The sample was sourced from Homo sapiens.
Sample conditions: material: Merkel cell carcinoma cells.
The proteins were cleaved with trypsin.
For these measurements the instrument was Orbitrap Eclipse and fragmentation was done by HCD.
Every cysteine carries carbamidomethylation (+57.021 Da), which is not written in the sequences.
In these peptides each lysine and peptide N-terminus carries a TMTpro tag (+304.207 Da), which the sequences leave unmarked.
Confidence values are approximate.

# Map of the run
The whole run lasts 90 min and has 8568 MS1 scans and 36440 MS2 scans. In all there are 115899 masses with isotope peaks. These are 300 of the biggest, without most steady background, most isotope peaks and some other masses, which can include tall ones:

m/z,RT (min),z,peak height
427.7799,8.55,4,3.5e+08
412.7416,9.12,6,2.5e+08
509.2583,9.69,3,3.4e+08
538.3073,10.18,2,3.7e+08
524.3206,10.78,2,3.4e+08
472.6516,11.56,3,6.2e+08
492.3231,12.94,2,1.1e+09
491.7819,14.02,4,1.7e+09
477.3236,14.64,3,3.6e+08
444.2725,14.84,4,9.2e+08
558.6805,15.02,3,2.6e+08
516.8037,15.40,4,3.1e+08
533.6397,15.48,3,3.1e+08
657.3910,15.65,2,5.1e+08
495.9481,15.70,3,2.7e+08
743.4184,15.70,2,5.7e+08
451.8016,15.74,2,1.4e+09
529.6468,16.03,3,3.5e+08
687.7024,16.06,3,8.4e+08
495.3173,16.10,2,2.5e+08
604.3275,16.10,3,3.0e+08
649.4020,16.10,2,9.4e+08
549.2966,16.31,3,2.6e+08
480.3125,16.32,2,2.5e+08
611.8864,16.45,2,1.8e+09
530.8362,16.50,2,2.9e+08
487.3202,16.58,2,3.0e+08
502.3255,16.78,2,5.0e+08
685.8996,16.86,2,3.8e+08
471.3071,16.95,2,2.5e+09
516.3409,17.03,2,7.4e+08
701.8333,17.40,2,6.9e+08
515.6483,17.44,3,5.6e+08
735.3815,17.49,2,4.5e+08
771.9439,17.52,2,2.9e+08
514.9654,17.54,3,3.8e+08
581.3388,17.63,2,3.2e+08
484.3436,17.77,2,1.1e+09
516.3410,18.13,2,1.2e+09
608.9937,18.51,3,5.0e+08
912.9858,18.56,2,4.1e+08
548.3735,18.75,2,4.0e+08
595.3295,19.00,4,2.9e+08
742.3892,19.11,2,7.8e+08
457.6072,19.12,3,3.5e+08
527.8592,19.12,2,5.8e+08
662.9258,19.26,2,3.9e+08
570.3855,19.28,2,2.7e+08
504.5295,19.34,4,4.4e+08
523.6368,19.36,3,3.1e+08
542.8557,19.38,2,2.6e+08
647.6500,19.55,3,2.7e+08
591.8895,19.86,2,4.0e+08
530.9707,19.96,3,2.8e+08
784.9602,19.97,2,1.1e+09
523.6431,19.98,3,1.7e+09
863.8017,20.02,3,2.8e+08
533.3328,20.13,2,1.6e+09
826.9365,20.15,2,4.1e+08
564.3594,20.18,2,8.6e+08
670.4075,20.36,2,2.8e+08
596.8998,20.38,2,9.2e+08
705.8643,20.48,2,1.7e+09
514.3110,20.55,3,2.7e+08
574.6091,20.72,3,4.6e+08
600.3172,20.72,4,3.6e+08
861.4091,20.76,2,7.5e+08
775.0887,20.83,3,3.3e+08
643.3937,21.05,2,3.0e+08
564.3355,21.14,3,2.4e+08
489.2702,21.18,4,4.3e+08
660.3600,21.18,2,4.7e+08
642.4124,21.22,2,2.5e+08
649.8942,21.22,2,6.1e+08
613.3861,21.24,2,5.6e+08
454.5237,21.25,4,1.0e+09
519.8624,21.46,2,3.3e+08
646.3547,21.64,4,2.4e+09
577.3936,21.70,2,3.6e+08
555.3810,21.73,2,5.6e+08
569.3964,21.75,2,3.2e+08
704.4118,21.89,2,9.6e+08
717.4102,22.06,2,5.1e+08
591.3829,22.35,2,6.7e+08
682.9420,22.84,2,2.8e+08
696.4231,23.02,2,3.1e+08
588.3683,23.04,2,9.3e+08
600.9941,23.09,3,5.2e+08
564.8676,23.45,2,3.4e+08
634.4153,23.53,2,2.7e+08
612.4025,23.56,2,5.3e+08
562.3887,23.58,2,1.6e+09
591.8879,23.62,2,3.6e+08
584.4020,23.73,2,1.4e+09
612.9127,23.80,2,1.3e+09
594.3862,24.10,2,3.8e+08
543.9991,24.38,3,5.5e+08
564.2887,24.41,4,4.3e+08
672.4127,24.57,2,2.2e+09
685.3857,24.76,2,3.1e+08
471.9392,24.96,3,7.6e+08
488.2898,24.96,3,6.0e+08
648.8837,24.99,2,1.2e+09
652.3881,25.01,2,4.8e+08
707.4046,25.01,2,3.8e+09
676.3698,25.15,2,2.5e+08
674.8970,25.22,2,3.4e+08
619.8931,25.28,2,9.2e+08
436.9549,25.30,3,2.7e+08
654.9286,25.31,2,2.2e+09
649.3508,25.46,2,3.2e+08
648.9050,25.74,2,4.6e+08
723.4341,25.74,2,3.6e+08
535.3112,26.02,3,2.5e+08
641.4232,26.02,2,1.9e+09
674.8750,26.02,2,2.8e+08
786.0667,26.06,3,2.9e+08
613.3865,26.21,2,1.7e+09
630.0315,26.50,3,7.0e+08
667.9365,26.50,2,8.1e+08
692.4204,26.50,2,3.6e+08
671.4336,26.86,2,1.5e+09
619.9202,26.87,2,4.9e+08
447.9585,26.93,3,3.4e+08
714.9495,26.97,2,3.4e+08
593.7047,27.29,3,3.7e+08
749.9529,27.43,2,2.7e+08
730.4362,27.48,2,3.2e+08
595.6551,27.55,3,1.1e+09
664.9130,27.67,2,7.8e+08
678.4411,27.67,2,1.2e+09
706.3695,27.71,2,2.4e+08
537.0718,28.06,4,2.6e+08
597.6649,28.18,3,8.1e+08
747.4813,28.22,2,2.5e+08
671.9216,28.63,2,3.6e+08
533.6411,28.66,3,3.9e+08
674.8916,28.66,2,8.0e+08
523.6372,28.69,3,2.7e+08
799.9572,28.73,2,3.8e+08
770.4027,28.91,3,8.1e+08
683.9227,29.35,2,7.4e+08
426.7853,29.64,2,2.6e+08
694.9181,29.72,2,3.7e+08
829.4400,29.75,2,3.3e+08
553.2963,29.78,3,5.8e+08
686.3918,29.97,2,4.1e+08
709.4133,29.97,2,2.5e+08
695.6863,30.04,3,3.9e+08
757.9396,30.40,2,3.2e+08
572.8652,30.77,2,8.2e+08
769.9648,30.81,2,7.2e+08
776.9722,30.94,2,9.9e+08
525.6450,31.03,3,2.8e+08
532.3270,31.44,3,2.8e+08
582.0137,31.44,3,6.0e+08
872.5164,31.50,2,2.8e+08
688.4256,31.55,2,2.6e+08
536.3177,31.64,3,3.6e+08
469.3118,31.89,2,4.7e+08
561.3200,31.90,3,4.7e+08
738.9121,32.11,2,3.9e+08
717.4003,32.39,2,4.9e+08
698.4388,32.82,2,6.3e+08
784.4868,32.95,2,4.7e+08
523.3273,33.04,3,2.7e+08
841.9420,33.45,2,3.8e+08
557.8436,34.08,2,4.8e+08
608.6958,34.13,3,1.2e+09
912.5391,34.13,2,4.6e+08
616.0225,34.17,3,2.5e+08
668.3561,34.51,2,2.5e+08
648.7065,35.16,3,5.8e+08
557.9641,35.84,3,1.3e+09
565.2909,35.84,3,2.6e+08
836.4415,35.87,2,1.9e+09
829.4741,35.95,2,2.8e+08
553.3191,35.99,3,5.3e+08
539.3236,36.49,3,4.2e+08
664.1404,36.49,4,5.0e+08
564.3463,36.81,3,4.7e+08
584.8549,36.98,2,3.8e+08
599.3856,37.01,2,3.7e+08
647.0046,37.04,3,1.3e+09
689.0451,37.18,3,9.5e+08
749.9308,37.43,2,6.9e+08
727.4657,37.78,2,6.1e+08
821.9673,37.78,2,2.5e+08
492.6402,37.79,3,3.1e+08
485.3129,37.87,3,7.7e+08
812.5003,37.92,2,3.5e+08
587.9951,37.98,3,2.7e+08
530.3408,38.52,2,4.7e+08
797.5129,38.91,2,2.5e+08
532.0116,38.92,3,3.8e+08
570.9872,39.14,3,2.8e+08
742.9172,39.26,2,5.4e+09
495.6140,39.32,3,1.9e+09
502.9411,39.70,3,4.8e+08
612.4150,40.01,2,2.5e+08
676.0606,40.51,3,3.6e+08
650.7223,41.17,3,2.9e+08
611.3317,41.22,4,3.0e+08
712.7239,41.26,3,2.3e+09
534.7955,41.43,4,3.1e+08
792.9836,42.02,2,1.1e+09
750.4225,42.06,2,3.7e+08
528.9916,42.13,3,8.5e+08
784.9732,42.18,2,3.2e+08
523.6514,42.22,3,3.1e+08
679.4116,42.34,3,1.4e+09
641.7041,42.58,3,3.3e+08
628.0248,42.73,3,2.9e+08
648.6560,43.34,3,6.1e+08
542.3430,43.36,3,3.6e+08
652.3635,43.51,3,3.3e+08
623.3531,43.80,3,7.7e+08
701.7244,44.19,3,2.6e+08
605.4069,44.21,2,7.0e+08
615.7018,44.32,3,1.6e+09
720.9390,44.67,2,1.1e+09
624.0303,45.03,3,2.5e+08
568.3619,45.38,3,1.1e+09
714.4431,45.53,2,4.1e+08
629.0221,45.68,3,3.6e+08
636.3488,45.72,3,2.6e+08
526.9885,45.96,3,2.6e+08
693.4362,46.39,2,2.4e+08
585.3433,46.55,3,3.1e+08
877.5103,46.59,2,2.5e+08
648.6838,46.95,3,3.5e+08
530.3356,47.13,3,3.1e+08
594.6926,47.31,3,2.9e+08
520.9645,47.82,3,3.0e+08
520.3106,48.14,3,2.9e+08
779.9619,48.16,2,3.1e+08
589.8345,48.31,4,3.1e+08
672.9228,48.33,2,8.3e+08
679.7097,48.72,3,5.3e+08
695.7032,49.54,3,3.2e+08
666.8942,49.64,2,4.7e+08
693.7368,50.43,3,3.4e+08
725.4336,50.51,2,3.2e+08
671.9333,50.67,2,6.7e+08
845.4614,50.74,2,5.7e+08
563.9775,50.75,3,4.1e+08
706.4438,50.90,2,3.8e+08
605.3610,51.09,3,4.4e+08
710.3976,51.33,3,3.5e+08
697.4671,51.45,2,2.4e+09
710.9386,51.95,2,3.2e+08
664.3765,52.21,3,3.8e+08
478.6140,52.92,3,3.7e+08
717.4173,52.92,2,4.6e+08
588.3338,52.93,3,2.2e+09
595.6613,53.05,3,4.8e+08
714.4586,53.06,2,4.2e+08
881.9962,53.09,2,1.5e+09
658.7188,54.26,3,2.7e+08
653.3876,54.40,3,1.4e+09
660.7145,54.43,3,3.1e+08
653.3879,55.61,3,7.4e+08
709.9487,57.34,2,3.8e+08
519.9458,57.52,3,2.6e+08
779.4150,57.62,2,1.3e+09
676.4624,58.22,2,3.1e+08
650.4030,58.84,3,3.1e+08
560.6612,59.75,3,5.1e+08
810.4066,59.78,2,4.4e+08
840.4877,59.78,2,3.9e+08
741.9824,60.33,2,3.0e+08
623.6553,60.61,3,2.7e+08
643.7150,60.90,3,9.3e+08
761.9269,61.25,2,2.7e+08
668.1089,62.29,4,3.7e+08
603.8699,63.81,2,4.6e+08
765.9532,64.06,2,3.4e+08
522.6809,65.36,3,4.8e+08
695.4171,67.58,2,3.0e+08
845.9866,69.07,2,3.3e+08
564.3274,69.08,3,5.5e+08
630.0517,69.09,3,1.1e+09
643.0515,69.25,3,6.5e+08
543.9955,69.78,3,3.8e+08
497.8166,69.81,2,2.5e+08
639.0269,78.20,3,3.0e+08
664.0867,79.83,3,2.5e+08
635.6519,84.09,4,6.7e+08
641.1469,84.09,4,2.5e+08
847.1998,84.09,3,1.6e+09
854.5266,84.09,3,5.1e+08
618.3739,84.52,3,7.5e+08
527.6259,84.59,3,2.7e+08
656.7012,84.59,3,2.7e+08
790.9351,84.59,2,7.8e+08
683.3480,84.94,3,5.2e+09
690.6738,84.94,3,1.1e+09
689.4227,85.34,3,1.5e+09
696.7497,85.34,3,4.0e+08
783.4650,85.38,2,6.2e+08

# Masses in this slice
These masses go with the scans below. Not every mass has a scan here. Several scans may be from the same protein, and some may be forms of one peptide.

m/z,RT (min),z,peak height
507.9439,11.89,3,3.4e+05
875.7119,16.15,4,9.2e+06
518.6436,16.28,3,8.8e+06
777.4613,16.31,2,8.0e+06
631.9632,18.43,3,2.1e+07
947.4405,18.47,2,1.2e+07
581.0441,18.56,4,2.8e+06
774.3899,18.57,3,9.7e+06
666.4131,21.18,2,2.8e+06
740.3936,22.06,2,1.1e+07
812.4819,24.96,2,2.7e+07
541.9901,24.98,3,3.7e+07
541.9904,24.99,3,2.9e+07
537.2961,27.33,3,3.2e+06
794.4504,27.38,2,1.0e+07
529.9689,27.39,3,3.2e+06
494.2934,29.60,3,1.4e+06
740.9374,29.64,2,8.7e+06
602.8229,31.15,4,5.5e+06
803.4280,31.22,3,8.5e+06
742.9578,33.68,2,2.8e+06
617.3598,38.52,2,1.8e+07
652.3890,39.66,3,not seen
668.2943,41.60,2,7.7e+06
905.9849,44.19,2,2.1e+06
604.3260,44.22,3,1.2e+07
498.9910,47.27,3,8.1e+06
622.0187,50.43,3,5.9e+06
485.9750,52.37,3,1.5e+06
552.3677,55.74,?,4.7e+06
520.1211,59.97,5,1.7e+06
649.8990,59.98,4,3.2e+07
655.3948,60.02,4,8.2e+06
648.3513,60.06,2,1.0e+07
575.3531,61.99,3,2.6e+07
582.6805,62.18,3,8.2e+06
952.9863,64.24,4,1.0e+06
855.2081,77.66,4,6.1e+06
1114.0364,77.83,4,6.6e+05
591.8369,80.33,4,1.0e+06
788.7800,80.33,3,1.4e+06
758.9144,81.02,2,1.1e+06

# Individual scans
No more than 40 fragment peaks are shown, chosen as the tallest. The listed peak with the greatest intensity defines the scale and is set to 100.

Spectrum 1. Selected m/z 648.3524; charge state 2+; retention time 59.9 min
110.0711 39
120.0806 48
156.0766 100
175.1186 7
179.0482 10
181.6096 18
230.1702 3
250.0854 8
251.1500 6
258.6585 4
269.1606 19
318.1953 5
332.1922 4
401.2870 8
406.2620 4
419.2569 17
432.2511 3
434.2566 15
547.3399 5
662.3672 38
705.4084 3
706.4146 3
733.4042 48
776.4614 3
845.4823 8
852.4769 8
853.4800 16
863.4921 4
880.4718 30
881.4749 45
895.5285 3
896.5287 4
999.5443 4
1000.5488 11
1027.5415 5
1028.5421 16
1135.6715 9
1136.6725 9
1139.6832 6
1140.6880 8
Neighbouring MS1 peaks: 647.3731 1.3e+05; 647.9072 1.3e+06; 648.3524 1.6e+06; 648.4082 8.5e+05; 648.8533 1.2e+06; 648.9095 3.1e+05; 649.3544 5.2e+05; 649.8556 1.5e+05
Assigned peaks: 110.07: immonium H, 120.08: immonium F, 156.08: y1, 251.15: y2-H2O, 269.16: y2, 406.26: a1, 434.26: b1, 547.34: b2, 662.37: b3, 705.41: a4, 733.40: b4, 852.48: a5, 880.47: b5, 999.54: a6, 1027.54: b6
Assignment: ELDAFFLH (confidence 99%)
Source protein: Secretagogin (SCGN, O76038)

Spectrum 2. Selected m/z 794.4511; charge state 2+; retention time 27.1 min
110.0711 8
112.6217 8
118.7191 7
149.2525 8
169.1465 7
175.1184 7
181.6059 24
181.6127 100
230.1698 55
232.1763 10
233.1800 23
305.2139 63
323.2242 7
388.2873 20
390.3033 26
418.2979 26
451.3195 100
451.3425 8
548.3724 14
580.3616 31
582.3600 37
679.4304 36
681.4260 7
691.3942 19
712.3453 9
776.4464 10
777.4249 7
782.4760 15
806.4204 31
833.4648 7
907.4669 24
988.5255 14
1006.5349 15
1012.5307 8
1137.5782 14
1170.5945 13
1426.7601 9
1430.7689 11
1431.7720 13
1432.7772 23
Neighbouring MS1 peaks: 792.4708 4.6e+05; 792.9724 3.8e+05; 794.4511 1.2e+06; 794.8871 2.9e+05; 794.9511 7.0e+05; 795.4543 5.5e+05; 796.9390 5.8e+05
Assigned peaks: 305.21: intact tag, 390.30: a1, 418.30: b1, 451.32: y1, 548.37: a3, 582.36: y2, 681.43: y3, 691.39: b4, 782.48: y4, 806.42: b5, 907.47: b6, 988.53: b7-H2O, 1006.53: b7, 1012.53: y6, 1137.58: b8, 1170.59: y8
Assignment: LGTDDTVMK (confidence 99%)
Source protein: Secretagogin (SCGN, O76038)

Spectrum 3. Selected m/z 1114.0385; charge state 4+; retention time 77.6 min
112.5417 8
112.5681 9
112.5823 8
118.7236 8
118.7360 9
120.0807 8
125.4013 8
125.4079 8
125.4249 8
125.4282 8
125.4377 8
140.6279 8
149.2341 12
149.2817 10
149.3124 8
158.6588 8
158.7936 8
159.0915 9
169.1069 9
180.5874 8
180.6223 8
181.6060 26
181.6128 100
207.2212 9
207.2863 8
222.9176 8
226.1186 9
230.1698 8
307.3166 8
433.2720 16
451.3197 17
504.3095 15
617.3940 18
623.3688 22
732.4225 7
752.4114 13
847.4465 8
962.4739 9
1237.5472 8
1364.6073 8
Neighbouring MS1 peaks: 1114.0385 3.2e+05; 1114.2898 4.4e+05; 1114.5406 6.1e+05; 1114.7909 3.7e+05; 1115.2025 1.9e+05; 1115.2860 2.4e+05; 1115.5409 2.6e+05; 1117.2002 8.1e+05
Assigned peaks: 120.08: immonium F, 159.09: immonium W, 433.27: b1, 451.32: y1, 504.31: b2, 617.39: b3, 623.37: y3, 732.42: b4, 752.41: y4, 847.45: b5, 962.47: b6, 1364.61: b9
Assignment: QAIDDDCNQTGQMTAGFLDWPQGTFASQVTLEGDK (confidence 90%)
Source protein: Electron transfer flavoprotein subunit beta (ETFB, P38117)

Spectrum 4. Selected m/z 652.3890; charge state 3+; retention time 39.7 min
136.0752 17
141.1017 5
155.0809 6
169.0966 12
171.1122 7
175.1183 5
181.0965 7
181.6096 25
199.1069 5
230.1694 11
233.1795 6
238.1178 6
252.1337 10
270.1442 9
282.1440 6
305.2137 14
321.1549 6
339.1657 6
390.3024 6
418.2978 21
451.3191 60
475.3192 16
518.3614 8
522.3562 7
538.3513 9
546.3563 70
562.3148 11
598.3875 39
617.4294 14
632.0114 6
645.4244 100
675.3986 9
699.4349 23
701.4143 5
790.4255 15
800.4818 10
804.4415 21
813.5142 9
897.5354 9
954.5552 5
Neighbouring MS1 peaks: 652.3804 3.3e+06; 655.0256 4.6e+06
Assigned peaks: 141.10: int. PA-CO, 155.08: int. GP, 169.10: int. PA, 171.11: int. AV, 181.10: int. PT-H2O, 199.11: int. PT, 252.13: int. PAT-H2O, 270.14: int. PAT, 305.21: intact tag, 390.30: a1, 418.30: b1, 451.32: y1, 475.32: b2, 518.36: a3, 546.36: b3, 598.39: y2, 617.43: a4, 645.42: b4, 699.43: y3, 800.48: y4, 813.51: b6, 897.54: y5, 954.56: y6
Assignment: LGAVPATSGPTTFK (confidence 99%)
Source protein: Zinc finger protein 512 (ZNF512, Q96ME7)

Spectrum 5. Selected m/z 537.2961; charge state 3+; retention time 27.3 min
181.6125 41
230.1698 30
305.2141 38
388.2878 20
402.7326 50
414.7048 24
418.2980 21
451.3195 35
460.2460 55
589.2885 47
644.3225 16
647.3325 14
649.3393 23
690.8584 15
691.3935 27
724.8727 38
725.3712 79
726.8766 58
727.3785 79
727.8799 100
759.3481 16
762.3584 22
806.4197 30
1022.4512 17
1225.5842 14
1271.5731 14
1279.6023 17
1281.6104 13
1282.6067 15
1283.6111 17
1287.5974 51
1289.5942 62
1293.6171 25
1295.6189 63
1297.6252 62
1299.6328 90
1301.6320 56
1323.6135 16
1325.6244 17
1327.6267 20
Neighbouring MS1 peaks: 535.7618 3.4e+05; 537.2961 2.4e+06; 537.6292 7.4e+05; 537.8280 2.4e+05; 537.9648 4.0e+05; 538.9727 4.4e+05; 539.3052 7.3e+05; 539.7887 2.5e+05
Assigned peaks: -
Assignment: none found

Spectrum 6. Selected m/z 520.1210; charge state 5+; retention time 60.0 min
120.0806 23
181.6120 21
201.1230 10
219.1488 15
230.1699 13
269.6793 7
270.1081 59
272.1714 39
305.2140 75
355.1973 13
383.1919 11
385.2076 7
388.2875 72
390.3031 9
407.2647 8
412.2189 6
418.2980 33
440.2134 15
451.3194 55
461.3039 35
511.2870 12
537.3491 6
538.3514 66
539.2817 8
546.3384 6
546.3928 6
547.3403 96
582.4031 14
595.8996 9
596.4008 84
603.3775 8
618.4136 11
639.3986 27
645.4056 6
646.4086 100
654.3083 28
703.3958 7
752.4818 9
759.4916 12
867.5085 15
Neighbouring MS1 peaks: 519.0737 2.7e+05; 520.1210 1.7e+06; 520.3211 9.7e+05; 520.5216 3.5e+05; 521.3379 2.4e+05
Assigned peaks: 269.68: y2 2+, 270.11: int. PGD, 305.21: intact tag, 383.19: int. PGDL, 385.21: int. DLGV, 390.30: a1, 418.30: b1, 440.21: int. PGDLG, 451.32: y1, 538.35: y2, 539.28: int. PGDLGV, 546.39: int. IK, 547.34: b2, 596.40: b5 2+, 618.41: a3, 639.40: y3, 646.41: b3, 703.40: y11 2+, 752.48: y4, 759.49: b4, 867.51: y5
Assignment: IEVIKPGDLGVDLTSK (confidence 99%)
Source protein: Electron transfer flavoprotein subunit beta (ETFB, P38117)

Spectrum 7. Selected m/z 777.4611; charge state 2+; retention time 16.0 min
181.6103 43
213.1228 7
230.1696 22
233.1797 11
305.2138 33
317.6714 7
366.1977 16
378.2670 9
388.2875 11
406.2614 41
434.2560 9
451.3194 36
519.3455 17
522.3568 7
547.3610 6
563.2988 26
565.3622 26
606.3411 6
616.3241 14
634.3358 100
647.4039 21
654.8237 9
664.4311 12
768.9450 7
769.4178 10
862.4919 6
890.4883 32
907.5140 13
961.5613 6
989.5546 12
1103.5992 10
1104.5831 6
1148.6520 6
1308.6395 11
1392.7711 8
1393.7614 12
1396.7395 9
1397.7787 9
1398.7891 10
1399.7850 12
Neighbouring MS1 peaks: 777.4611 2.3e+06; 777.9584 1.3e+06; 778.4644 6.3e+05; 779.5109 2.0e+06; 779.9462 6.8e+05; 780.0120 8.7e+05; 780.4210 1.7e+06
Assigned peaks: 305.21: intact tag, 378.27: a1, 406.26: b1, 451.32: y1, 519.35: b2, 565.36: y2, 647.40: b3, 664.43: y3, 768.95: prec-NH3 2+, 862.49: a5, 890.49: b5, 907.51: y5, 961.56: a6, 989.55: b6, 1103.60: b7, 1148.65: y7
Assignment: TLQENVNK (confidence 99%)
Source protein: Exportin-5 (XPO5, Q9HAV4)

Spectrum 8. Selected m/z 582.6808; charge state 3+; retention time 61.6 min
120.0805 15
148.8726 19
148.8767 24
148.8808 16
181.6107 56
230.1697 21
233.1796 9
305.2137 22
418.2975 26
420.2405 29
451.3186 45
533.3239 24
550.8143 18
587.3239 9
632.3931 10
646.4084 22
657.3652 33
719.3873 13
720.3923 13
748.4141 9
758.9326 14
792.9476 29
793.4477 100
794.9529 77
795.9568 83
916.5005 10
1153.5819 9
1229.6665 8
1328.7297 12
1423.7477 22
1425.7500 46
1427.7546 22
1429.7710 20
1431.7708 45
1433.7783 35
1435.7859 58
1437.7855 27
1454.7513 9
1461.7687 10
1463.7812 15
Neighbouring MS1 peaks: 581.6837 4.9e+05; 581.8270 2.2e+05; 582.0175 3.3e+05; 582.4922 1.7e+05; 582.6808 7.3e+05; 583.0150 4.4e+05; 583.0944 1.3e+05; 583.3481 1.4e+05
Assigned peaks: 305.21: intact tag, 418.30: b1, 451.32: y1, 550.81: y8 2+, 646.41: b3, 916.50: y6, 1229.67: y9, 1328.73: y10
Assignment: LVEALAAATEK + a sodium ion in place of a proton (+21.982 Da) (site open) (confidence 40%); EVIM[Oxidation]QAFRK (confidence 5%)
Source protein: Tudor-interacting repair regulator protein (NUDT16L1, Q9BRJ7), if the peptide is right

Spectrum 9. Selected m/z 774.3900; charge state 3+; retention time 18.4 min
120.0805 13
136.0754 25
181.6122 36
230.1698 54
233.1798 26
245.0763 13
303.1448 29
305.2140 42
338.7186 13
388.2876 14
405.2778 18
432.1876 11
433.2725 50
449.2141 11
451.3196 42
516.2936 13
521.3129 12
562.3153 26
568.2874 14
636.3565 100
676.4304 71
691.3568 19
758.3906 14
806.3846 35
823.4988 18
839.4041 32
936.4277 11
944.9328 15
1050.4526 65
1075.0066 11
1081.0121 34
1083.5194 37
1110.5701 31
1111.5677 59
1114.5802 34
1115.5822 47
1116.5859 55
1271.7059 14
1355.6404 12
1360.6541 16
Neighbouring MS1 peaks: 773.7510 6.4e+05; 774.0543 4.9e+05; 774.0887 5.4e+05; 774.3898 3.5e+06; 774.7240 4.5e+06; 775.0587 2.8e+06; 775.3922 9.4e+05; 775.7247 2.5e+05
Assigned peaks: 120.08: immonium F, 136.08: immonium Y, 245.08: int. ED, 305.21: intact tag, 338.72: y3 2+, 405.28: a1, 433.27: b1, 449.21: int. YRE, 451.32: y1, 562.32: b2, 636.36: y7 2+, 676.43: y3, 691.36: b3, 758.39: y9 2+, 806.38: b4, 823.50: y4, 936.43: y12-NH3 2+, 1050.45: b6, 1271.71: y7
Assignment: QEEDEDYREFPQK (confidence 99%)
Source protein: Zinc finger protein 512 (ZNF512, Q96ME7)

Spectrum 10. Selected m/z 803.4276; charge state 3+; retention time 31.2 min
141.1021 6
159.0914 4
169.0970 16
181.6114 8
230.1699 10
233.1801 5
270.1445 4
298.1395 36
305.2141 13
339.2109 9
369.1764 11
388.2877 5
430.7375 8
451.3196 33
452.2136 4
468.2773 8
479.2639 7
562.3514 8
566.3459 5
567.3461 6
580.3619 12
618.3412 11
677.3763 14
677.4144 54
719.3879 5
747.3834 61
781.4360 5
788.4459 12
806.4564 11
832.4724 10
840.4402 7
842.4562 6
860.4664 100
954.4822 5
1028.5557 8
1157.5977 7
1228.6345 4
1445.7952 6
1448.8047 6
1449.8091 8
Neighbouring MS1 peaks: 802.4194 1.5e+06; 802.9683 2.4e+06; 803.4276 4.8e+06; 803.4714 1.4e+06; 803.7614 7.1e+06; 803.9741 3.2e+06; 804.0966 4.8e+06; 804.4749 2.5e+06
Assigned peaks: 141.10: int. PA-CO, 169.10: int. PA, 298.14: int. PAE, 305.21: intact tag, 339.21: y3 2+, 369.18: int. PAEA, 451.32: y1, 562.35: y2-H2O, 580.36: y2, 618.34: b3, 677.41: y3, 719.39: a4, 747.38: b4, 788.45: y4-H2O, 806.46: y4, 832.47: a5, 842.46: b5-H2O, 860.47: b5, 1028.56: b7, 1157.60: b8, 1228.63: b9
Assignment: PSEELPAEATSSVEPEK (confidence 99%)
Source protein: SR-related and CTD-associated factor 4 (SCAF4, O95104)

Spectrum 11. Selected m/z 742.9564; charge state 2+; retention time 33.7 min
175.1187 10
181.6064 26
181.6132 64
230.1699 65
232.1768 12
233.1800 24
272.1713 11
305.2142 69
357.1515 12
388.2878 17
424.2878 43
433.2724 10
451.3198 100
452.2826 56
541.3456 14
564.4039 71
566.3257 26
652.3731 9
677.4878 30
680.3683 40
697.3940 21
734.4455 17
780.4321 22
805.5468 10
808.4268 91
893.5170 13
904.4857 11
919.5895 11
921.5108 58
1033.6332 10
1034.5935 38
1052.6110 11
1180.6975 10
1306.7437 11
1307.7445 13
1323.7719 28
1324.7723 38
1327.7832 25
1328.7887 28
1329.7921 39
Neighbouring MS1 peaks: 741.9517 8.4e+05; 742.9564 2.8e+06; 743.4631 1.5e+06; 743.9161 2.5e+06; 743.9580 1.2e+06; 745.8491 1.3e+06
Assigned peaks: 305.21: intact tag, 357.15: int. NNQ, 424.29: a1, 451.32: y1, 452.28: b1, 564.40: y2, 566.33: b2, 652.37: a3, 677.49: y3, 680.37: b3, 734.45: prec-NH3 2+, 780.43: a4, 805.55: y4, 808.43: b4, 893.52: a5, 904.49: b5-NH3, 919.59: y5, 921.51: b5, 1033.63: y6, 1034.59: b6
Assignment: FNNQILK (confidence 99%)
Source protein: Matrix metalloproteinase-16 (MMP16, P51512)

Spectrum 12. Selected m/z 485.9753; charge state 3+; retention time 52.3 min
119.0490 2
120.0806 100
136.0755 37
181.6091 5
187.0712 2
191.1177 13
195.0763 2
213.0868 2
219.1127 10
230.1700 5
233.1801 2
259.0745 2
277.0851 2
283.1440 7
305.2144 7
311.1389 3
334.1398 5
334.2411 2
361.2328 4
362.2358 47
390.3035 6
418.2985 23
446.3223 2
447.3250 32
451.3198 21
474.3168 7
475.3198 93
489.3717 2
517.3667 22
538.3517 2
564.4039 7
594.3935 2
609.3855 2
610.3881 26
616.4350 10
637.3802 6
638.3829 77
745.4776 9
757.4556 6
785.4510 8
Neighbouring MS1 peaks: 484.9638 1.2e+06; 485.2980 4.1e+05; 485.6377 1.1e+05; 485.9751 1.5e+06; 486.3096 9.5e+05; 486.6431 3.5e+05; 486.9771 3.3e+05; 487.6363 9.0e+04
Assigned peaks: 305.21: intact tag, 390.30: a1, 418.30: b1, 451.32: y1, 489.37: a2, 517.37: b2, 564.40: y2, 616.44: b3, 745.48: b4
Assignment: IVVEM[Oxidation]IK (confidence 99%)
Source protein: Exportin-5 (XPO5, Q9HAV4)

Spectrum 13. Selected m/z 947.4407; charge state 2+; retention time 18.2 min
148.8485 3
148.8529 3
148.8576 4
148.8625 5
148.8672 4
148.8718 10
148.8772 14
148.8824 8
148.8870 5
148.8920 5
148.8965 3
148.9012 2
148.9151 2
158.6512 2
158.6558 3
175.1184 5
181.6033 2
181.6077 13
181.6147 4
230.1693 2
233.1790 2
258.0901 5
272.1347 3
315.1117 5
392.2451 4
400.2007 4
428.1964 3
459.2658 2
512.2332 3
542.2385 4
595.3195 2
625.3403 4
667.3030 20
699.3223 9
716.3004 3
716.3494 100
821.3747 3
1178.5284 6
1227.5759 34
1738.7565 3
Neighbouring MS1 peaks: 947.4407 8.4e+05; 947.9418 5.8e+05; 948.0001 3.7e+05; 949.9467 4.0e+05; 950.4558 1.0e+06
Assigned peaks: 175.12: y1, 258.09: int. PC, 272.13: y2-NH3, 315.11: int. PCG, 392.25: b1, 428.20: int. PCGL, 459.27: y4, 512.23: int. PGLED, 542.24: int. PCGLN, 667.30: b3, 699.32: y6-NH3, 716.35: y6, 821.37: b5, 1178.53: b8, 1227.58: y11
Assignment: SCDPGLEDPCGLNR (confidence 90%)
Source protein: Exportin-5 (XPO5, Q9HAV4)

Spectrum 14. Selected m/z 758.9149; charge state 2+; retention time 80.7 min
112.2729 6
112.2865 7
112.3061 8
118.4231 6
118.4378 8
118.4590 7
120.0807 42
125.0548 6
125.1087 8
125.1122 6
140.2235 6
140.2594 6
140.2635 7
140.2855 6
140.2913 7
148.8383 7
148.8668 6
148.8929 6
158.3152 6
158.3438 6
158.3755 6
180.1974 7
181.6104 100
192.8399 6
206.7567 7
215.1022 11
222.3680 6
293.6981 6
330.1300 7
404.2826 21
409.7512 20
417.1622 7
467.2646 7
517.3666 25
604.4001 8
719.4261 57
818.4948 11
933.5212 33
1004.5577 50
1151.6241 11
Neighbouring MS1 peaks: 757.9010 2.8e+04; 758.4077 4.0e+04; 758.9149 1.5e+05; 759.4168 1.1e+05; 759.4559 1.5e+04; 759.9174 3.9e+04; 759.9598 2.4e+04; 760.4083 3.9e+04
Assigned peaks: 120.08: immonium F, 215.10: int. DV, 330.13: int. DVD, 404.28: b1, 417.16: int. SDVD, 517.37: b2, 604.40: b3, 719.43: b4, 818.49: b5, 933.52: b6, 1004.56: b7, 1151.62: b8
Assignment: VLSDVDAFIAY (confidence 99%)
Source protein: Exportin-5 (XPO5, Q9HAV4)

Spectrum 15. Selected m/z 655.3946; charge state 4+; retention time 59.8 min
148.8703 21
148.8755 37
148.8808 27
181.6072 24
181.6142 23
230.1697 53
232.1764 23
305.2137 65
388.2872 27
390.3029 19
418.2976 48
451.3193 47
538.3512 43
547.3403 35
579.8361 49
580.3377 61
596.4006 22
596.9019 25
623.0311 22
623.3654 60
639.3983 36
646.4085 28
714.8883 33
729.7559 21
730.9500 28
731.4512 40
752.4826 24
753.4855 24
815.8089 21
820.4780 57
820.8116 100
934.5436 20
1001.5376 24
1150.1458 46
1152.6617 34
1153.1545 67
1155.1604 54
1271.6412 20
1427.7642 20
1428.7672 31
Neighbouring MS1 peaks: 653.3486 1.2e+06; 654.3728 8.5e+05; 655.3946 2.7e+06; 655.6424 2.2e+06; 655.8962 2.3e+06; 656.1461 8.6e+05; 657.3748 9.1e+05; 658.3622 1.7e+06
Compared with scan 6, the neutral mass is about 21.98 Da heavier. Recurring here: scan 6's b1, b2, b3, b5 2+, y1, y2, y3 and y4.
Assigned peaks: 305.21: intact tag, 390.30: a1, 418.30: b1, 451.32: y1, 538.35: y2, 547.34: b2, 579.84: y8 2+, 580.34: y8 2+ 13C, 596.40: b5 2+, 596.90: b5 2+ 13C, 639.40: y3, 646.41: b3, 730.95: b8 2+, 731.45: b8 2+ 13C, 752.48: y4, 1427.76: y11, 1428.77: y11 13C
Assignment: IEVIKPGDLGVDLTSK with a sodium ion in place of a proton (+21.982 Da) (unlocalised) (confidence 90%)
Source protein: Electron transfer flavoprotein subunit beta (ETFB, P38117)

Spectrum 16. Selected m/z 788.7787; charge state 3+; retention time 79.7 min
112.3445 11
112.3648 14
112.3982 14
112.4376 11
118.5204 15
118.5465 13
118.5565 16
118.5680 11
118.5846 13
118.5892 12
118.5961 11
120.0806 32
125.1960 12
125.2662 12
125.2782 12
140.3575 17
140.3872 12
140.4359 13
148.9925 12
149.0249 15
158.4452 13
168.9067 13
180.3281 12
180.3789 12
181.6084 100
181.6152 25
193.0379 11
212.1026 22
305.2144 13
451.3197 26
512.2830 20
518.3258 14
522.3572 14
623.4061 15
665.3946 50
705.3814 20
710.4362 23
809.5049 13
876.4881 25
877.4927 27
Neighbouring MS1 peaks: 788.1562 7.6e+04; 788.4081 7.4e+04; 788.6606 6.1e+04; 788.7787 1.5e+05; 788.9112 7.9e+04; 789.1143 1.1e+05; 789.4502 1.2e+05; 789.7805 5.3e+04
Assigned peaks: 120.08: immonium F, 305.21: intact tag, 451.32: y1, 518.33: b3, 522.36: y2, 623.41: y3, 665.39: b4, 710.44: y4, 809.50: y5, 876.49: b6, 877.49: b6 13C
Assignment: VGGFPNFLSNAFVSTAK (confidence 99%)
Source protein: Tudor-interacting repair regulator protein (NUDT16L1, Q9BRJ7)

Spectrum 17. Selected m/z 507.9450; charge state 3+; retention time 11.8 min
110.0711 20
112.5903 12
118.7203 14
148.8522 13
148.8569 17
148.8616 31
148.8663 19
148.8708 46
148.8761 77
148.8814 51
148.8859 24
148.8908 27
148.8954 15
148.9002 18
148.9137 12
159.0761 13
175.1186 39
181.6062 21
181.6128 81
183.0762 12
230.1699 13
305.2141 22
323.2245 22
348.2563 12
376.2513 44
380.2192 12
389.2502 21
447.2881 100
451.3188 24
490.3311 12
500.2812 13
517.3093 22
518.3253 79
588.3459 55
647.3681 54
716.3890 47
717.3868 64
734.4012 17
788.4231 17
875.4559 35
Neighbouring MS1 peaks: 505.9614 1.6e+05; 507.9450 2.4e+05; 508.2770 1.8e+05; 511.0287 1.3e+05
Assigned peaks: 159.08: int. SA, 175.12: y1, 305.21: intact tag, 348.26: a1, 376.25: b1, 389.25: y3, 447.29: b2, 490.33: a3, 500.28: y4-NH3, 517.31: y4, 518.33: b3, 588.35: y5, 647.37: b4, 716.39: b5-H2O, 717.39: y6, 734.40: b5, 788.42: y7, 875.46: y8
Assignment: AAAESAEAQTIR (confidence 99%)
Source protein: TOX high mobility group box family member 3 (TOX3, O15405)

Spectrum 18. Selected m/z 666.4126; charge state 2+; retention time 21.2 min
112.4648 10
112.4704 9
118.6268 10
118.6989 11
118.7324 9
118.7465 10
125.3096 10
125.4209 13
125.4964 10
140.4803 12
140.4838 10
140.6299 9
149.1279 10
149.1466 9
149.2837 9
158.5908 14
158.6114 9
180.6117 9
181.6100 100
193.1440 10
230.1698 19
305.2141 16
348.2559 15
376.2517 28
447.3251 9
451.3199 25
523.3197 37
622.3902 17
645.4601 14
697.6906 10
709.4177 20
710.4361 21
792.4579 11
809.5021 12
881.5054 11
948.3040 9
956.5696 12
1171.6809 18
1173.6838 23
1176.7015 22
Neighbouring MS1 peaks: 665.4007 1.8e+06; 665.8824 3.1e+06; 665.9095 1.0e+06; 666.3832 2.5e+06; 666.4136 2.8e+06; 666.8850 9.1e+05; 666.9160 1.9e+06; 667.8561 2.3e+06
Relative to scan 16, the neutral mass is about 1032.50 Da lighter. Recurring here: that scan's y1, y4 and y5.
Assigned peaks: 305.21: intact tag, 348.26: a1, 376.25: b1, 451.32: y1, 523.32: b2, 622.39: b3, 709.42: b4, 710.44: y4, 792.46: b5-H2O, 809.50: y5, 881.51: b6, 956.57: y6
Assignment: AFVSTAK (confidence 98%)
Source protein: Tudor-interacting repair regulator protein (NUDT16L1, Q9BRJ7)

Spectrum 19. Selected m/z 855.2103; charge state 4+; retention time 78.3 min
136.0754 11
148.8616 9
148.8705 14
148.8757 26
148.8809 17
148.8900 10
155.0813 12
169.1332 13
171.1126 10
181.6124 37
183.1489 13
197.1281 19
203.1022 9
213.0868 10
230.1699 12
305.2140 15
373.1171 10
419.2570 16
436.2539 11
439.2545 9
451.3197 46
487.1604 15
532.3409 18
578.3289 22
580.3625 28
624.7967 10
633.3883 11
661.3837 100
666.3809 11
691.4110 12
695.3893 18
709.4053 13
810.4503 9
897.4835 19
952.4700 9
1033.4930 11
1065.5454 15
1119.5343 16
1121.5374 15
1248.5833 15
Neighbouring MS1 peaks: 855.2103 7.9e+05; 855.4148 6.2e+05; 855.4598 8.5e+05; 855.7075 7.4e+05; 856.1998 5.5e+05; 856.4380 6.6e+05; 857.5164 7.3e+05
Assigned peaks: 169.13: int. PV-CO, 171.11: int. VA, 197.13: int. PV, 305.21: intact tag, 373.12: int. PCD, 419.26: b1, 439.25: int. PIID, 451.32: y1, 487.16: int. PCDN, 532.34: b2, 580.36: y2, 633.39: a3, 661.38: b3, 666.38: int. PIIDNI, 709.41: y3, 810.45: y4, 897.48: y5, 1033.49: b6, 1248.58: b8
Assignment: NLEPCDNTPIIDNIAPVVAGISTEEK (confidence 90%)
Source protein: Kinesin heavy chain isoform 5C (KIF5C, O60282)

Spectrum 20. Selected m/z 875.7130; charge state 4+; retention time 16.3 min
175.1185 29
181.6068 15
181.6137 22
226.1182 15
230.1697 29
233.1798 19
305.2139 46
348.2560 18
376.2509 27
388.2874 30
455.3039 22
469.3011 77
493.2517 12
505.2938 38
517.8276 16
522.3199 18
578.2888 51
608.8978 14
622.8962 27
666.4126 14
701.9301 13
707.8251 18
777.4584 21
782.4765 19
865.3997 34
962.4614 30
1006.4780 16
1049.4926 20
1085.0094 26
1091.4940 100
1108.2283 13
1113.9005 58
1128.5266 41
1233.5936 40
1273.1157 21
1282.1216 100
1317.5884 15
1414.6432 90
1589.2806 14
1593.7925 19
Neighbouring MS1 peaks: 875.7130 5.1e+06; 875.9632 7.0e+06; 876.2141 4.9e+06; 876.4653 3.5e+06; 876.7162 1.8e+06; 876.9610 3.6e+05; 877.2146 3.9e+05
Assigned peaks: 175.12: y1, 226.12: int. PQ, 305.21: intact tag, 348.26: a1, 376.25: b1, 469.30: b3 2+, 505.29: b2, 517.83: b4 2+, 578.29: y6, 622.90: b6 2+, 666.41: b7 2+, 701.93: b8 2+, 707.83: y14 2+, 865.40: y9, 962.46: y18 2+, 1049.49: y20 2+, 1085.01: y21 2+, 1091.49: y11, 1128.53: y22 2+, 1233.59: y24 2+, 1273.12: y25-H2O 2+, 1282.12: y25 2+, 1317.59: y13, 1414.64: y14
Assignment: AEKPPLSASSPQQRPPEPETGESAGTSR (confidence 99%)
Source protein: TSC22 domain family protein 4 (TSC22D4, Q9Y3Q8)

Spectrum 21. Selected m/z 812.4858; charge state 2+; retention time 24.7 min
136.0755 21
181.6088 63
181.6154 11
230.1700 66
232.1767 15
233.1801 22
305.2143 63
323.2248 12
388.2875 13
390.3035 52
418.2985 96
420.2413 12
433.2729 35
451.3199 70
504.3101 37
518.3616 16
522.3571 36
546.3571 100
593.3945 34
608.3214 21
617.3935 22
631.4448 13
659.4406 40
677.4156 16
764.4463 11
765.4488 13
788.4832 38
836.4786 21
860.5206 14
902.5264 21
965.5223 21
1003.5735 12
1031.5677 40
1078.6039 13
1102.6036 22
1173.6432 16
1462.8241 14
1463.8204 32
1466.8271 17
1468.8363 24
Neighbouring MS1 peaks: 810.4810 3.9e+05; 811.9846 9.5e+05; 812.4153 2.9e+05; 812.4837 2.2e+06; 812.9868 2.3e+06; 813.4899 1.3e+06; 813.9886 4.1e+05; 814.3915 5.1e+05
Assigned peaks: 305.21: intact tag, 390.30: a1, 418.30: b1, 451.32: y1, 518.36: a2, 522.36: y2, 546.36: b2, 593.39: y3, 631.44: a3, 659.44: b3, 788.48: b4, 836.48: y5, 902.53: b5, 965.52: y6, 1003.57: a6, 1031.57: b6, 1078.60: y7, 1102.60: b7, 1173.64: b8
Assignment: LQIENEAAK (confidence 99%)
Source protein: Kinesin heavy chain isoform 5C (KIF5C, O60282)

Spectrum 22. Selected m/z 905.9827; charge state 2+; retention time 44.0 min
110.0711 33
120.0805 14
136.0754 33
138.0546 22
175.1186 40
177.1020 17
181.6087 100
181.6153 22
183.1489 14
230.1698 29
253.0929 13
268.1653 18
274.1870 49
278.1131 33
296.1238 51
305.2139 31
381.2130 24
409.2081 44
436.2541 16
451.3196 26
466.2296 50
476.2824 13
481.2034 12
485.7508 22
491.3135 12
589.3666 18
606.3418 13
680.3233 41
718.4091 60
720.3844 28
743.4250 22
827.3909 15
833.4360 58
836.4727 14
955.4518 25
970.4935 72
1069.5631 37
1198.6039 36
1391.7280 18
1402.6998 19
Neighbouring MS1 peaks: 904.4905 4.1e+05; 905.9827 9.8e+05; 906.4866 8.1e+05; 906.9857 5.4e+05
Assigned peaks: 120.08: immonium F, 136.08: immonium Y, 305.21: intact tag, 436.25: b1, 451.32: y1, 680.32: b3, 743.43: y3, 827.39: b4, 955.45: b5
Assignment: MEDFQIYEK (confidence 99%)
Source protein: Guanine nucleotide exchange factor DBS (MCF2L, O15068)

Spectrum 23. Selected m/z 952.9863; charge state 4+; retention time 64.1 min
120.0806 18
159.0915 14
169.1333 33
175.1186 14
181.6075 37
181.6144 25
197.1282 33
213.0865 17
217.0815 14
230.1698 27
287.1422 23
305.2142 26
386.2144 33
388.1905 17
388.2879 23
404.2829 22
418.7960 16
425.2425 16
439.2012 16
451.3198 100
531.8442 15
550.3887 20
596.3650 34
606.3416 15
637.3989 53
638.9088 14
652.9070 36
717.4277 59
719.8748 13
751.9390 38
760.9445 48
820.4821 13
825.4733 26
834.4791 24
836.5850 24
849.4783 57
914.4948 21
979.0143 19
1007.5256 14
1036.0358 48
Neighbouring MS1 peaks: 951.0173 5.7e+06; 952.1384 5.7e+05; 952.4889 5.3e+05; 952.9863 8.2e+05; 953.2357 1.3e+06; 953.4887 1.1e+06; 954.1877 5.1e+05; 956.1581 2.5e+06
Assigned peaks: 120.08: immonium F, 159.09: immonium W, 213.09: int. PD, 217.08: int. ES, 305.21: intact tag, 404.28: b1, 418.80: b2 2+, 425.24: y4 2+, 451.32: y1, 531.84: b4 2+, 596.37: b5 2+, 637.40: y2, 652.91: b6 2+, 717.43: b7 2+, 751.94: b8-H2O 2+, 760.94: b8 2+, 825.47: b9-H2O 2+, 834.48: b9 2+, 836.59: b2, 849.48: y4, 914.49: b10 2+, 979.01: b11 2+, 1007.53: b12 2+, 1036.04: b13 2+
Assignment: VKPEELESFCEGGMLDSDTLNPDWK (confidence 99%)
Source protein: SR-related and CTD-associated factor 4 (SCAF4, O95104)

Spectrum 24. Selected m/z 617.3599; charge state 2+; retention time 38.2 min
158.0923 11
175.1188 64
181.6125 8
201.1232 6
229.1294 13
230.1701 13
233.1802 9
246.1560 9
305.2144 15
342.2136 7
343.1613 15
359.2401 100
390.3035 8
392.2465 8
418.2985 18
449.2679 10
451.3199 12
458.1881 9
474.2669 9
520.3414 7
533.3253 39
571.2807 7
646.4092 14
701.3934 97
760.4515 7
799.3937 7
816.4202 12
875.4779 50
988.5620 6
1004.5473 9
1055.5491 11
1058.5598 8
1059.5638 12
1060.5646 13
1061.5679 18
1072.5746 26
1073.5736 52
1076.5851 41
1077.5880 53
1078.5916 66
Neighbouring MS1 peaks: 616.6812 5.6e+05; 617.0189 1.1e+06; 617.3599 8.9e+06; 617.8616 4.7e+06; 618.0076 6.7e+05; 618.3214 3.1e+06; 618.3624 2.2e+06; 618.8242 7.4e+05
Assigned peaks: 158.09: y1-NH3, 175.12: y1, 229.13: y2-NH3, 246.16: y2, 305.21: intact tag, 342.21: y3-NH3, 343.16: int. DLN, 359.24: y3, 390.30: a1, 418.30: b1, 458.19: int. DLND, 474.27: y4, 533.33: b2, 571.28: y5-NH3, 646.41: b3, 701.39: y6, 760.45: b4, 799.39: y7-NH3, 816.42: y7, 875.48: b5, 988.56: b6
Assignment: LDLNDLAR (confidence 99%)
Source protein: Secretagogin (SCGN, O76038)

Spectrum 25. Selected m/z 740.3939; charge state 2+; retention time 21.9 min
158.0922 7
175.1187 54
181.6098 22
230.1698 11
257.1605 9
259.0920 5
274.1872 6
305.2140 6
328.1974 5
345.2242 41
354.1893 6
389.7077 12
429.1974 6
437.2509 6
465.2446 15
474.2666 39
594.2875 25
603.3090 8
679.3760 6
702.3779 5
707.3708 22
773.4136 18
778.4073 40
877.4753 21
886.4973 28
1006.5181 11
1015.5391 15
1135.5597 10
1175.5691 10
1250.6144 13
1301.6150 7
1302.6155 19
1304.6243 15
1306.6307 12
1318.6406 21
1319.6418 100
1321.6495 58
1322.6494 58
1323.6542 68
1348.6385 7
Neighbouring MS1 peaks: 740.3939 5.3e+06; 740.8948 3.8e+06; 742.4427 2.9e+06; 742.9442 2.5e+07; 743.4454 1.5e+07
Assigned peaks: 158.09: y1-NH3, 175.12: y1, 257.16: y2-NH3, 259.09: int. EE, 274.19: y2, 305.21: intact tag, 328.20: y3-NH3, 345.22: y3, 429.20: int. AVEE, 437.25: a1, 465.24: b1, 474.27: y4, 594.29: b2, 603.31: y5, 679.38: a3, 702.38: y6, 707.37: b3, 773.41: y7, 778.41: b4, 877.48: b5, 886.50: y8, 1006.52: b6, 1015.54: y9, 1135.56: b7
Assignment: CEIAVEEAVR (confidence 99%)
Source protein: Electron transfer flavoprotein subunit beta (ETFB, P38117)

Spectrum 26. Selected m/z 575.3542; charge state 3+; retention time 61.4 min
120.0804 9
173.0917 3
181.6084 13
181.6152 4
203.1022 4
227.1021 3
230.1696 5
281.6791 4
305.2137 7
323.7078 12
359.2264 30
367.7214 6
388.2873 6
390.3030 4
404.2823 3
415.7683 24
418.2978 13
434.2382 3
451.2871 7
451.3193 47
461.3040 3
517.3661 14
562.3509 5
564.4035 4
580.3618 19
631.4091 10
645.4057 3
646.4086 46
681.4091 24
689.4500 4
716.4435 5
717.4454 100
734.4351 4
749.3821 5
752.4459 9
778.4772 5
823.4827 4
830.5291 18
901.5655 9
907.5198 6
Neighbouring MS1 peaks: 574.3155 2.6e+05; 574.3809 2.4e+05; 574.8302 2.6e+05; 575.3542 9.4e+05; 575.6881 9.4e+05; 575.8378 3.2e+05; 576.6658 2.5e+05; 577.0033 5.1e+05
Assigned peaks: 173.09: int. AT, 281.68: y2-H2O 2+, 305.21: intact tag, 367.72: y4-H2O 2+, 390.30: a1, 418.30: b1, 451.32: y1, 517.37: b2, 562.35: y2-H2O, 580.36: y2, 646.41: b3, 681.41: y3, 689.45: a4, 717.45: b4, 734.44: y4-H2O, 752.45: y4, 823.48: y5, 830.53: b5, 901.57: b6
Assignment: LVEALAAATEK (confidence 99%)
Source protein: Tudor-interacting repair regulator protein (NUDT16L1, Q9BRJ7)

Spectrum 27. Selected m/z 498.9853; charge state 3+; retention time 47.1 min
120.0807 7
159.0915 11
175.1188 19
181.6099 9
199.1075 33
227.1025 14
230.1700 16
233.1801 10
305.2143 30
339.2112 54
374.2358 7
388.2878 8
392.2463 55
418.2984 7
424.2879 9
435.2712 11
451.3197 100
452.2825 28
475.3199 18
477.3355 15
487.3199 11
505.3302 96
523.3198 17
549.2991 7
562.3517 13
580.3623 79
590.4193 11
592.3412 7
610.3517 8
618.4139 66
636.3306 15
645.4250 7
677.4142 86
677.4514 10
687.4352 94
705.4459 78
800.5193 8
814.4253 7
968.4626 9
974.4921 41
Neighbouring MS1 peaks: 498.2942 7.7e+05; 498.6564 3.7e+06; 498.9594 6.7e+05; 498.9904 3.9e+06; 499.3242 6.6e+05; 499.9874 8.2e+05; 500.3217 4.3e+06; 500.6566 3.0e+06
Assigned peaks: 199.11: int. PE-CO, 227.10: int. PE, 305.21: intact tag, 339.21: y3 2+, 392.25: b1, 451.32: y1, 477.34: a2, 487.32: b2-H2O, 505.33: b2, 562.35: y2-H2O, 580.36: y2, 590.42: a3, 618.41: b3, 677.41: y3, 677.45: a4, 687.44: b4-H2O, 705.45: b4, 800.52: b5-H2O
Assignment: SLLSLPEK (confidence 99%)
Source protein: Cell division cycle and apoptosis regulator protein 1 (CCAR1, Q8IX12)

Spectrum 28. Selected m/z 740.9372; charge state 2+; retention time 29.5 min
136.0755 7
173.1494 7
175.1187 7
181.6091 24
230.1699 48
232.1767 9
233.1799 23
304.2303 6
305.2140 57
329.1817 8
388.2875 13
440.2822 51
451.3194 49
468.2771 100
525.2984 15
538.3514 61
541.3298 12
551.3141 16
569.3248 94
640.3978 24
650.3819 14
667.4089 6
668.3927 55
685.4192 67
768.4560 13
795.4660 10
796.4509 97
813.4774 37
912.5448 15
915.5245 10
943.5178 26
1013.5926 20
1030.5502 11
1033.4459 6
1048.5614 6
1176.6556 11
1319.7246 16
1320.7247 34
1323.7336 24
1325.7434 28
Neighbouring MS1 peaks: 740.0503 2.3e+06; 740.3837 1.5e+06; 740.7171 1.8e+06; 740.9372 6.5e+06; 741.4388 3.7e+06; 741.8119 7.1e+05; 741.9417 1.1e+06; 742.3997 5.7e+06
Assigned peaks: 136.08: immonium Y, 305.21: intact tag, 329.18: int. TVQ, 440.28: a1, 451.32: y1, 468.28: b1, 538.35: y2, 541.33: a2, 551.31: b2-H2O, 569.32: b2, 640.40: a3, 650.38: b3-H2O, 667.41: y3-H2O, 668.39: b3, 685.42: y3, 768.46: a4, 795.47: y4-H2O, 796.45: b4, 813.48: y4, 912.54: y5, 915.52: a5, 943.52: b5, 1013.59: y6, 1030.55: b6
Assignment: YTVQFSK (confidence 99%)
Source protein: Cell division cycle and apoptosis regulator protein 1 (CCAR1, Q8IX12)

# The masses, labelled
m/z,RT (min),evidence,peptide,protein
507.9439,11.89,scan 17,AAAESAEAQTIR,TOX3
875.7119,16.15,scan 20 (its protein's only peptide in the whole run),AEKPPLSASSPQQRPPEPETGESAGTSR,TSC22D4 (rests on one peptide)
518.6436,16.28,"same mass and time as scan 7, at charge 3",TLQENVNK,XPO5
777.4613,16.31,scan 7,TLQENVNK,XPO5
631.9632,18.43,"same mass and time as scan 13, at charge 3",SCDPGLEDPCGLNR,XPO5
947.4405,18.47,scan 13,SCDPGLEDPCGLNR,XPO5
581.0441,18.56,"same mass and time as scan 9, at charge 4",QEEDEDYREFPQK,ZNF512
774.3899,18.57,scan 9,QEEDEDYREFPQK,ZNF512
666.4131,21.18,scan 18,AFVSTAK,NUDT16L1
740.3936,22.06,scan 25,CEIAVEEAVR,ETFB
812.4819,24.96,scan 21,LQIENEAAK,KIF5C
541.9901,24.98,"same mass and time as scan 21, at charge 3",LQIENEAAK,KIF5C
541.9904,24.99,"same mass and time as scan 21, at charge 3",LQIENEAAK,KIF5C
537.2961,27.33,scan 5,unknown,-
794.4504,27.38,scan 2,LGTDDTVMK,SCGN
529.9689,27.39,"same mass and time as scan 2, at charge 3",LGTDDTVMK,SCGN
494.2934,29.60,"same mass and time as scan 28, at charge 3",YTVQFSK,CCAR1
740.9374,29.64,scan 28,YTVQFSK,CCAR1
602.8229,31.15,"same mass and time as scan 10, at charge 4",PSEELPAEATSSVEPEK,SCAF4
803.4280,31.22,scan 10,PSEELPAEATSSVEPEK,SCAF4
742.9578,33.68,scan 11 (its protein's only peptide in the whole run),FNNQILK,MMP16 (rests on one peptide)
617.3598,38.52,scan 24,LDLNDLAR,SCGN
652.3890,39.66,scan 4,LGAVPATSGPTTFK,ZNF512
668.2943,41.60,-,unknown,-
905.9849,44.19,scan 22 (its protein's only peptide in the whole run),MEDFQIYEK,MCF2L (rests on one peptide)
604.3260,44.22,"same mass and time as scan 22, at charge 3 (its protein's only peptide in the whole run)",MEDFQIYEK,MCF2L (rests on one peptide)
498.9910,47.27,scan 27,SLLSLPEK,CCAR1
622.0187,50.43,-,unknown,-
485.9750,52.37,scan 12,IVVEM[Oxidation]IK,XPO5
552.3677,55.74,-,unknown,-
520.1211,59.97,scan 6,IEVIKPGDLGVDLTSK,ETFB
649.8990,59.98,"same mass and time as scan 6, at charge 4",IEVIKPGDLGVDLTSK,ETFB
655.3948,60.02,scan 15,"IEVIKPGDLGVDLTSK and a sodium ion in place of a proton (+21.982 Da), position not fixed by the fragments",ETFB
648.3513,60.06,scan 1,ELDAFFLH,SCGN
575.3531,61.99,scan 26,LVEALAAATEK,NUDT16L1
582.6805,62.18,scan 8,LVEALAAATEK with a sodium ion in place of a proton (+21.982 Da); the site is not settled (only a guess),"NUDT16L1, if the peptide is right"
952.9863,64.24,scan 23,VKPEELESFCEGGMLDSDTLNPDWK,SCAF4
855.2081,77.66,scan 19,NLEPCDNTPIIDNIAPVVAGISTEEK,KIF5C
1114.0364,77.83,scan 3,QAIDDDCNQTGQMTAGFLDWPQGTFASQVTLEGDK,ETFB
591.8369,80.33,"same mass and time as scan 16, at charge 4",VGGFPNFLSNAFVSTAK,NUDT16L1
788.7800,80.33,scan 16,VGGFPNFLSNAFVSTAK,NUDT16L1
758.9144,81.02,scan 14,VLSDVDAFIAY,XPO5

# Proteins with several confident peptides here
- Scans 1, 2 and 24: 3 peptides of Secretagogin (SCGN, O76038). These scans cover residues 36-43, 48-56 and 169-176 of its 276 residues.
- Scans 3, 6, 15 and 25: 3 peptides of Electron transfer flavoprotein subunit beta (ETFB, P38117). These scans cover residues 42-51, 125-159 and 206-221 of its 255 residues.
- Scans 4 and 9: 2 peptides of Zinc finger protein 512 (ZNF512, Q96ME7). These scans cover residues 5-18 and 107-119 of its 567 residues.
- Scans 7, 12, 13 and 14: 4 peptides of Exportin-5 (XPO5, Q9HAV4). These scans cover residues 119-125, 196-203, 688-698 and 705-718 of its 1204 residues.
- Scans 10 and 23: 2 peptides of SR-related and CTD-associated factor 4 (SCAF4, O95104). These scans cover residues 607-631 and 1121-1137 of its 1147 residues.
- Scans 16, 18 and 26: 3 peptides of Tudor-interacting repair regulator protein (NUDT16L1, Q9BRJ7). These scans cover residues 154-170 and 188-198 of its 211 residues. Scan 8 may belong here too.
- Scans 19 and 21: 2 peptides of Kinesin heavy chain isoform 5C (KIF5C, O60282). These scans cover residues 389-414 and 473-481 of its 957 residues.
- Scans 27 and 28: 2 peptides of Cell division cycle and apoptosis regulator protein 1 (CCAR1, Q8IX12). These scans cover residues 362-368 and 789-796 of its 1150 residues.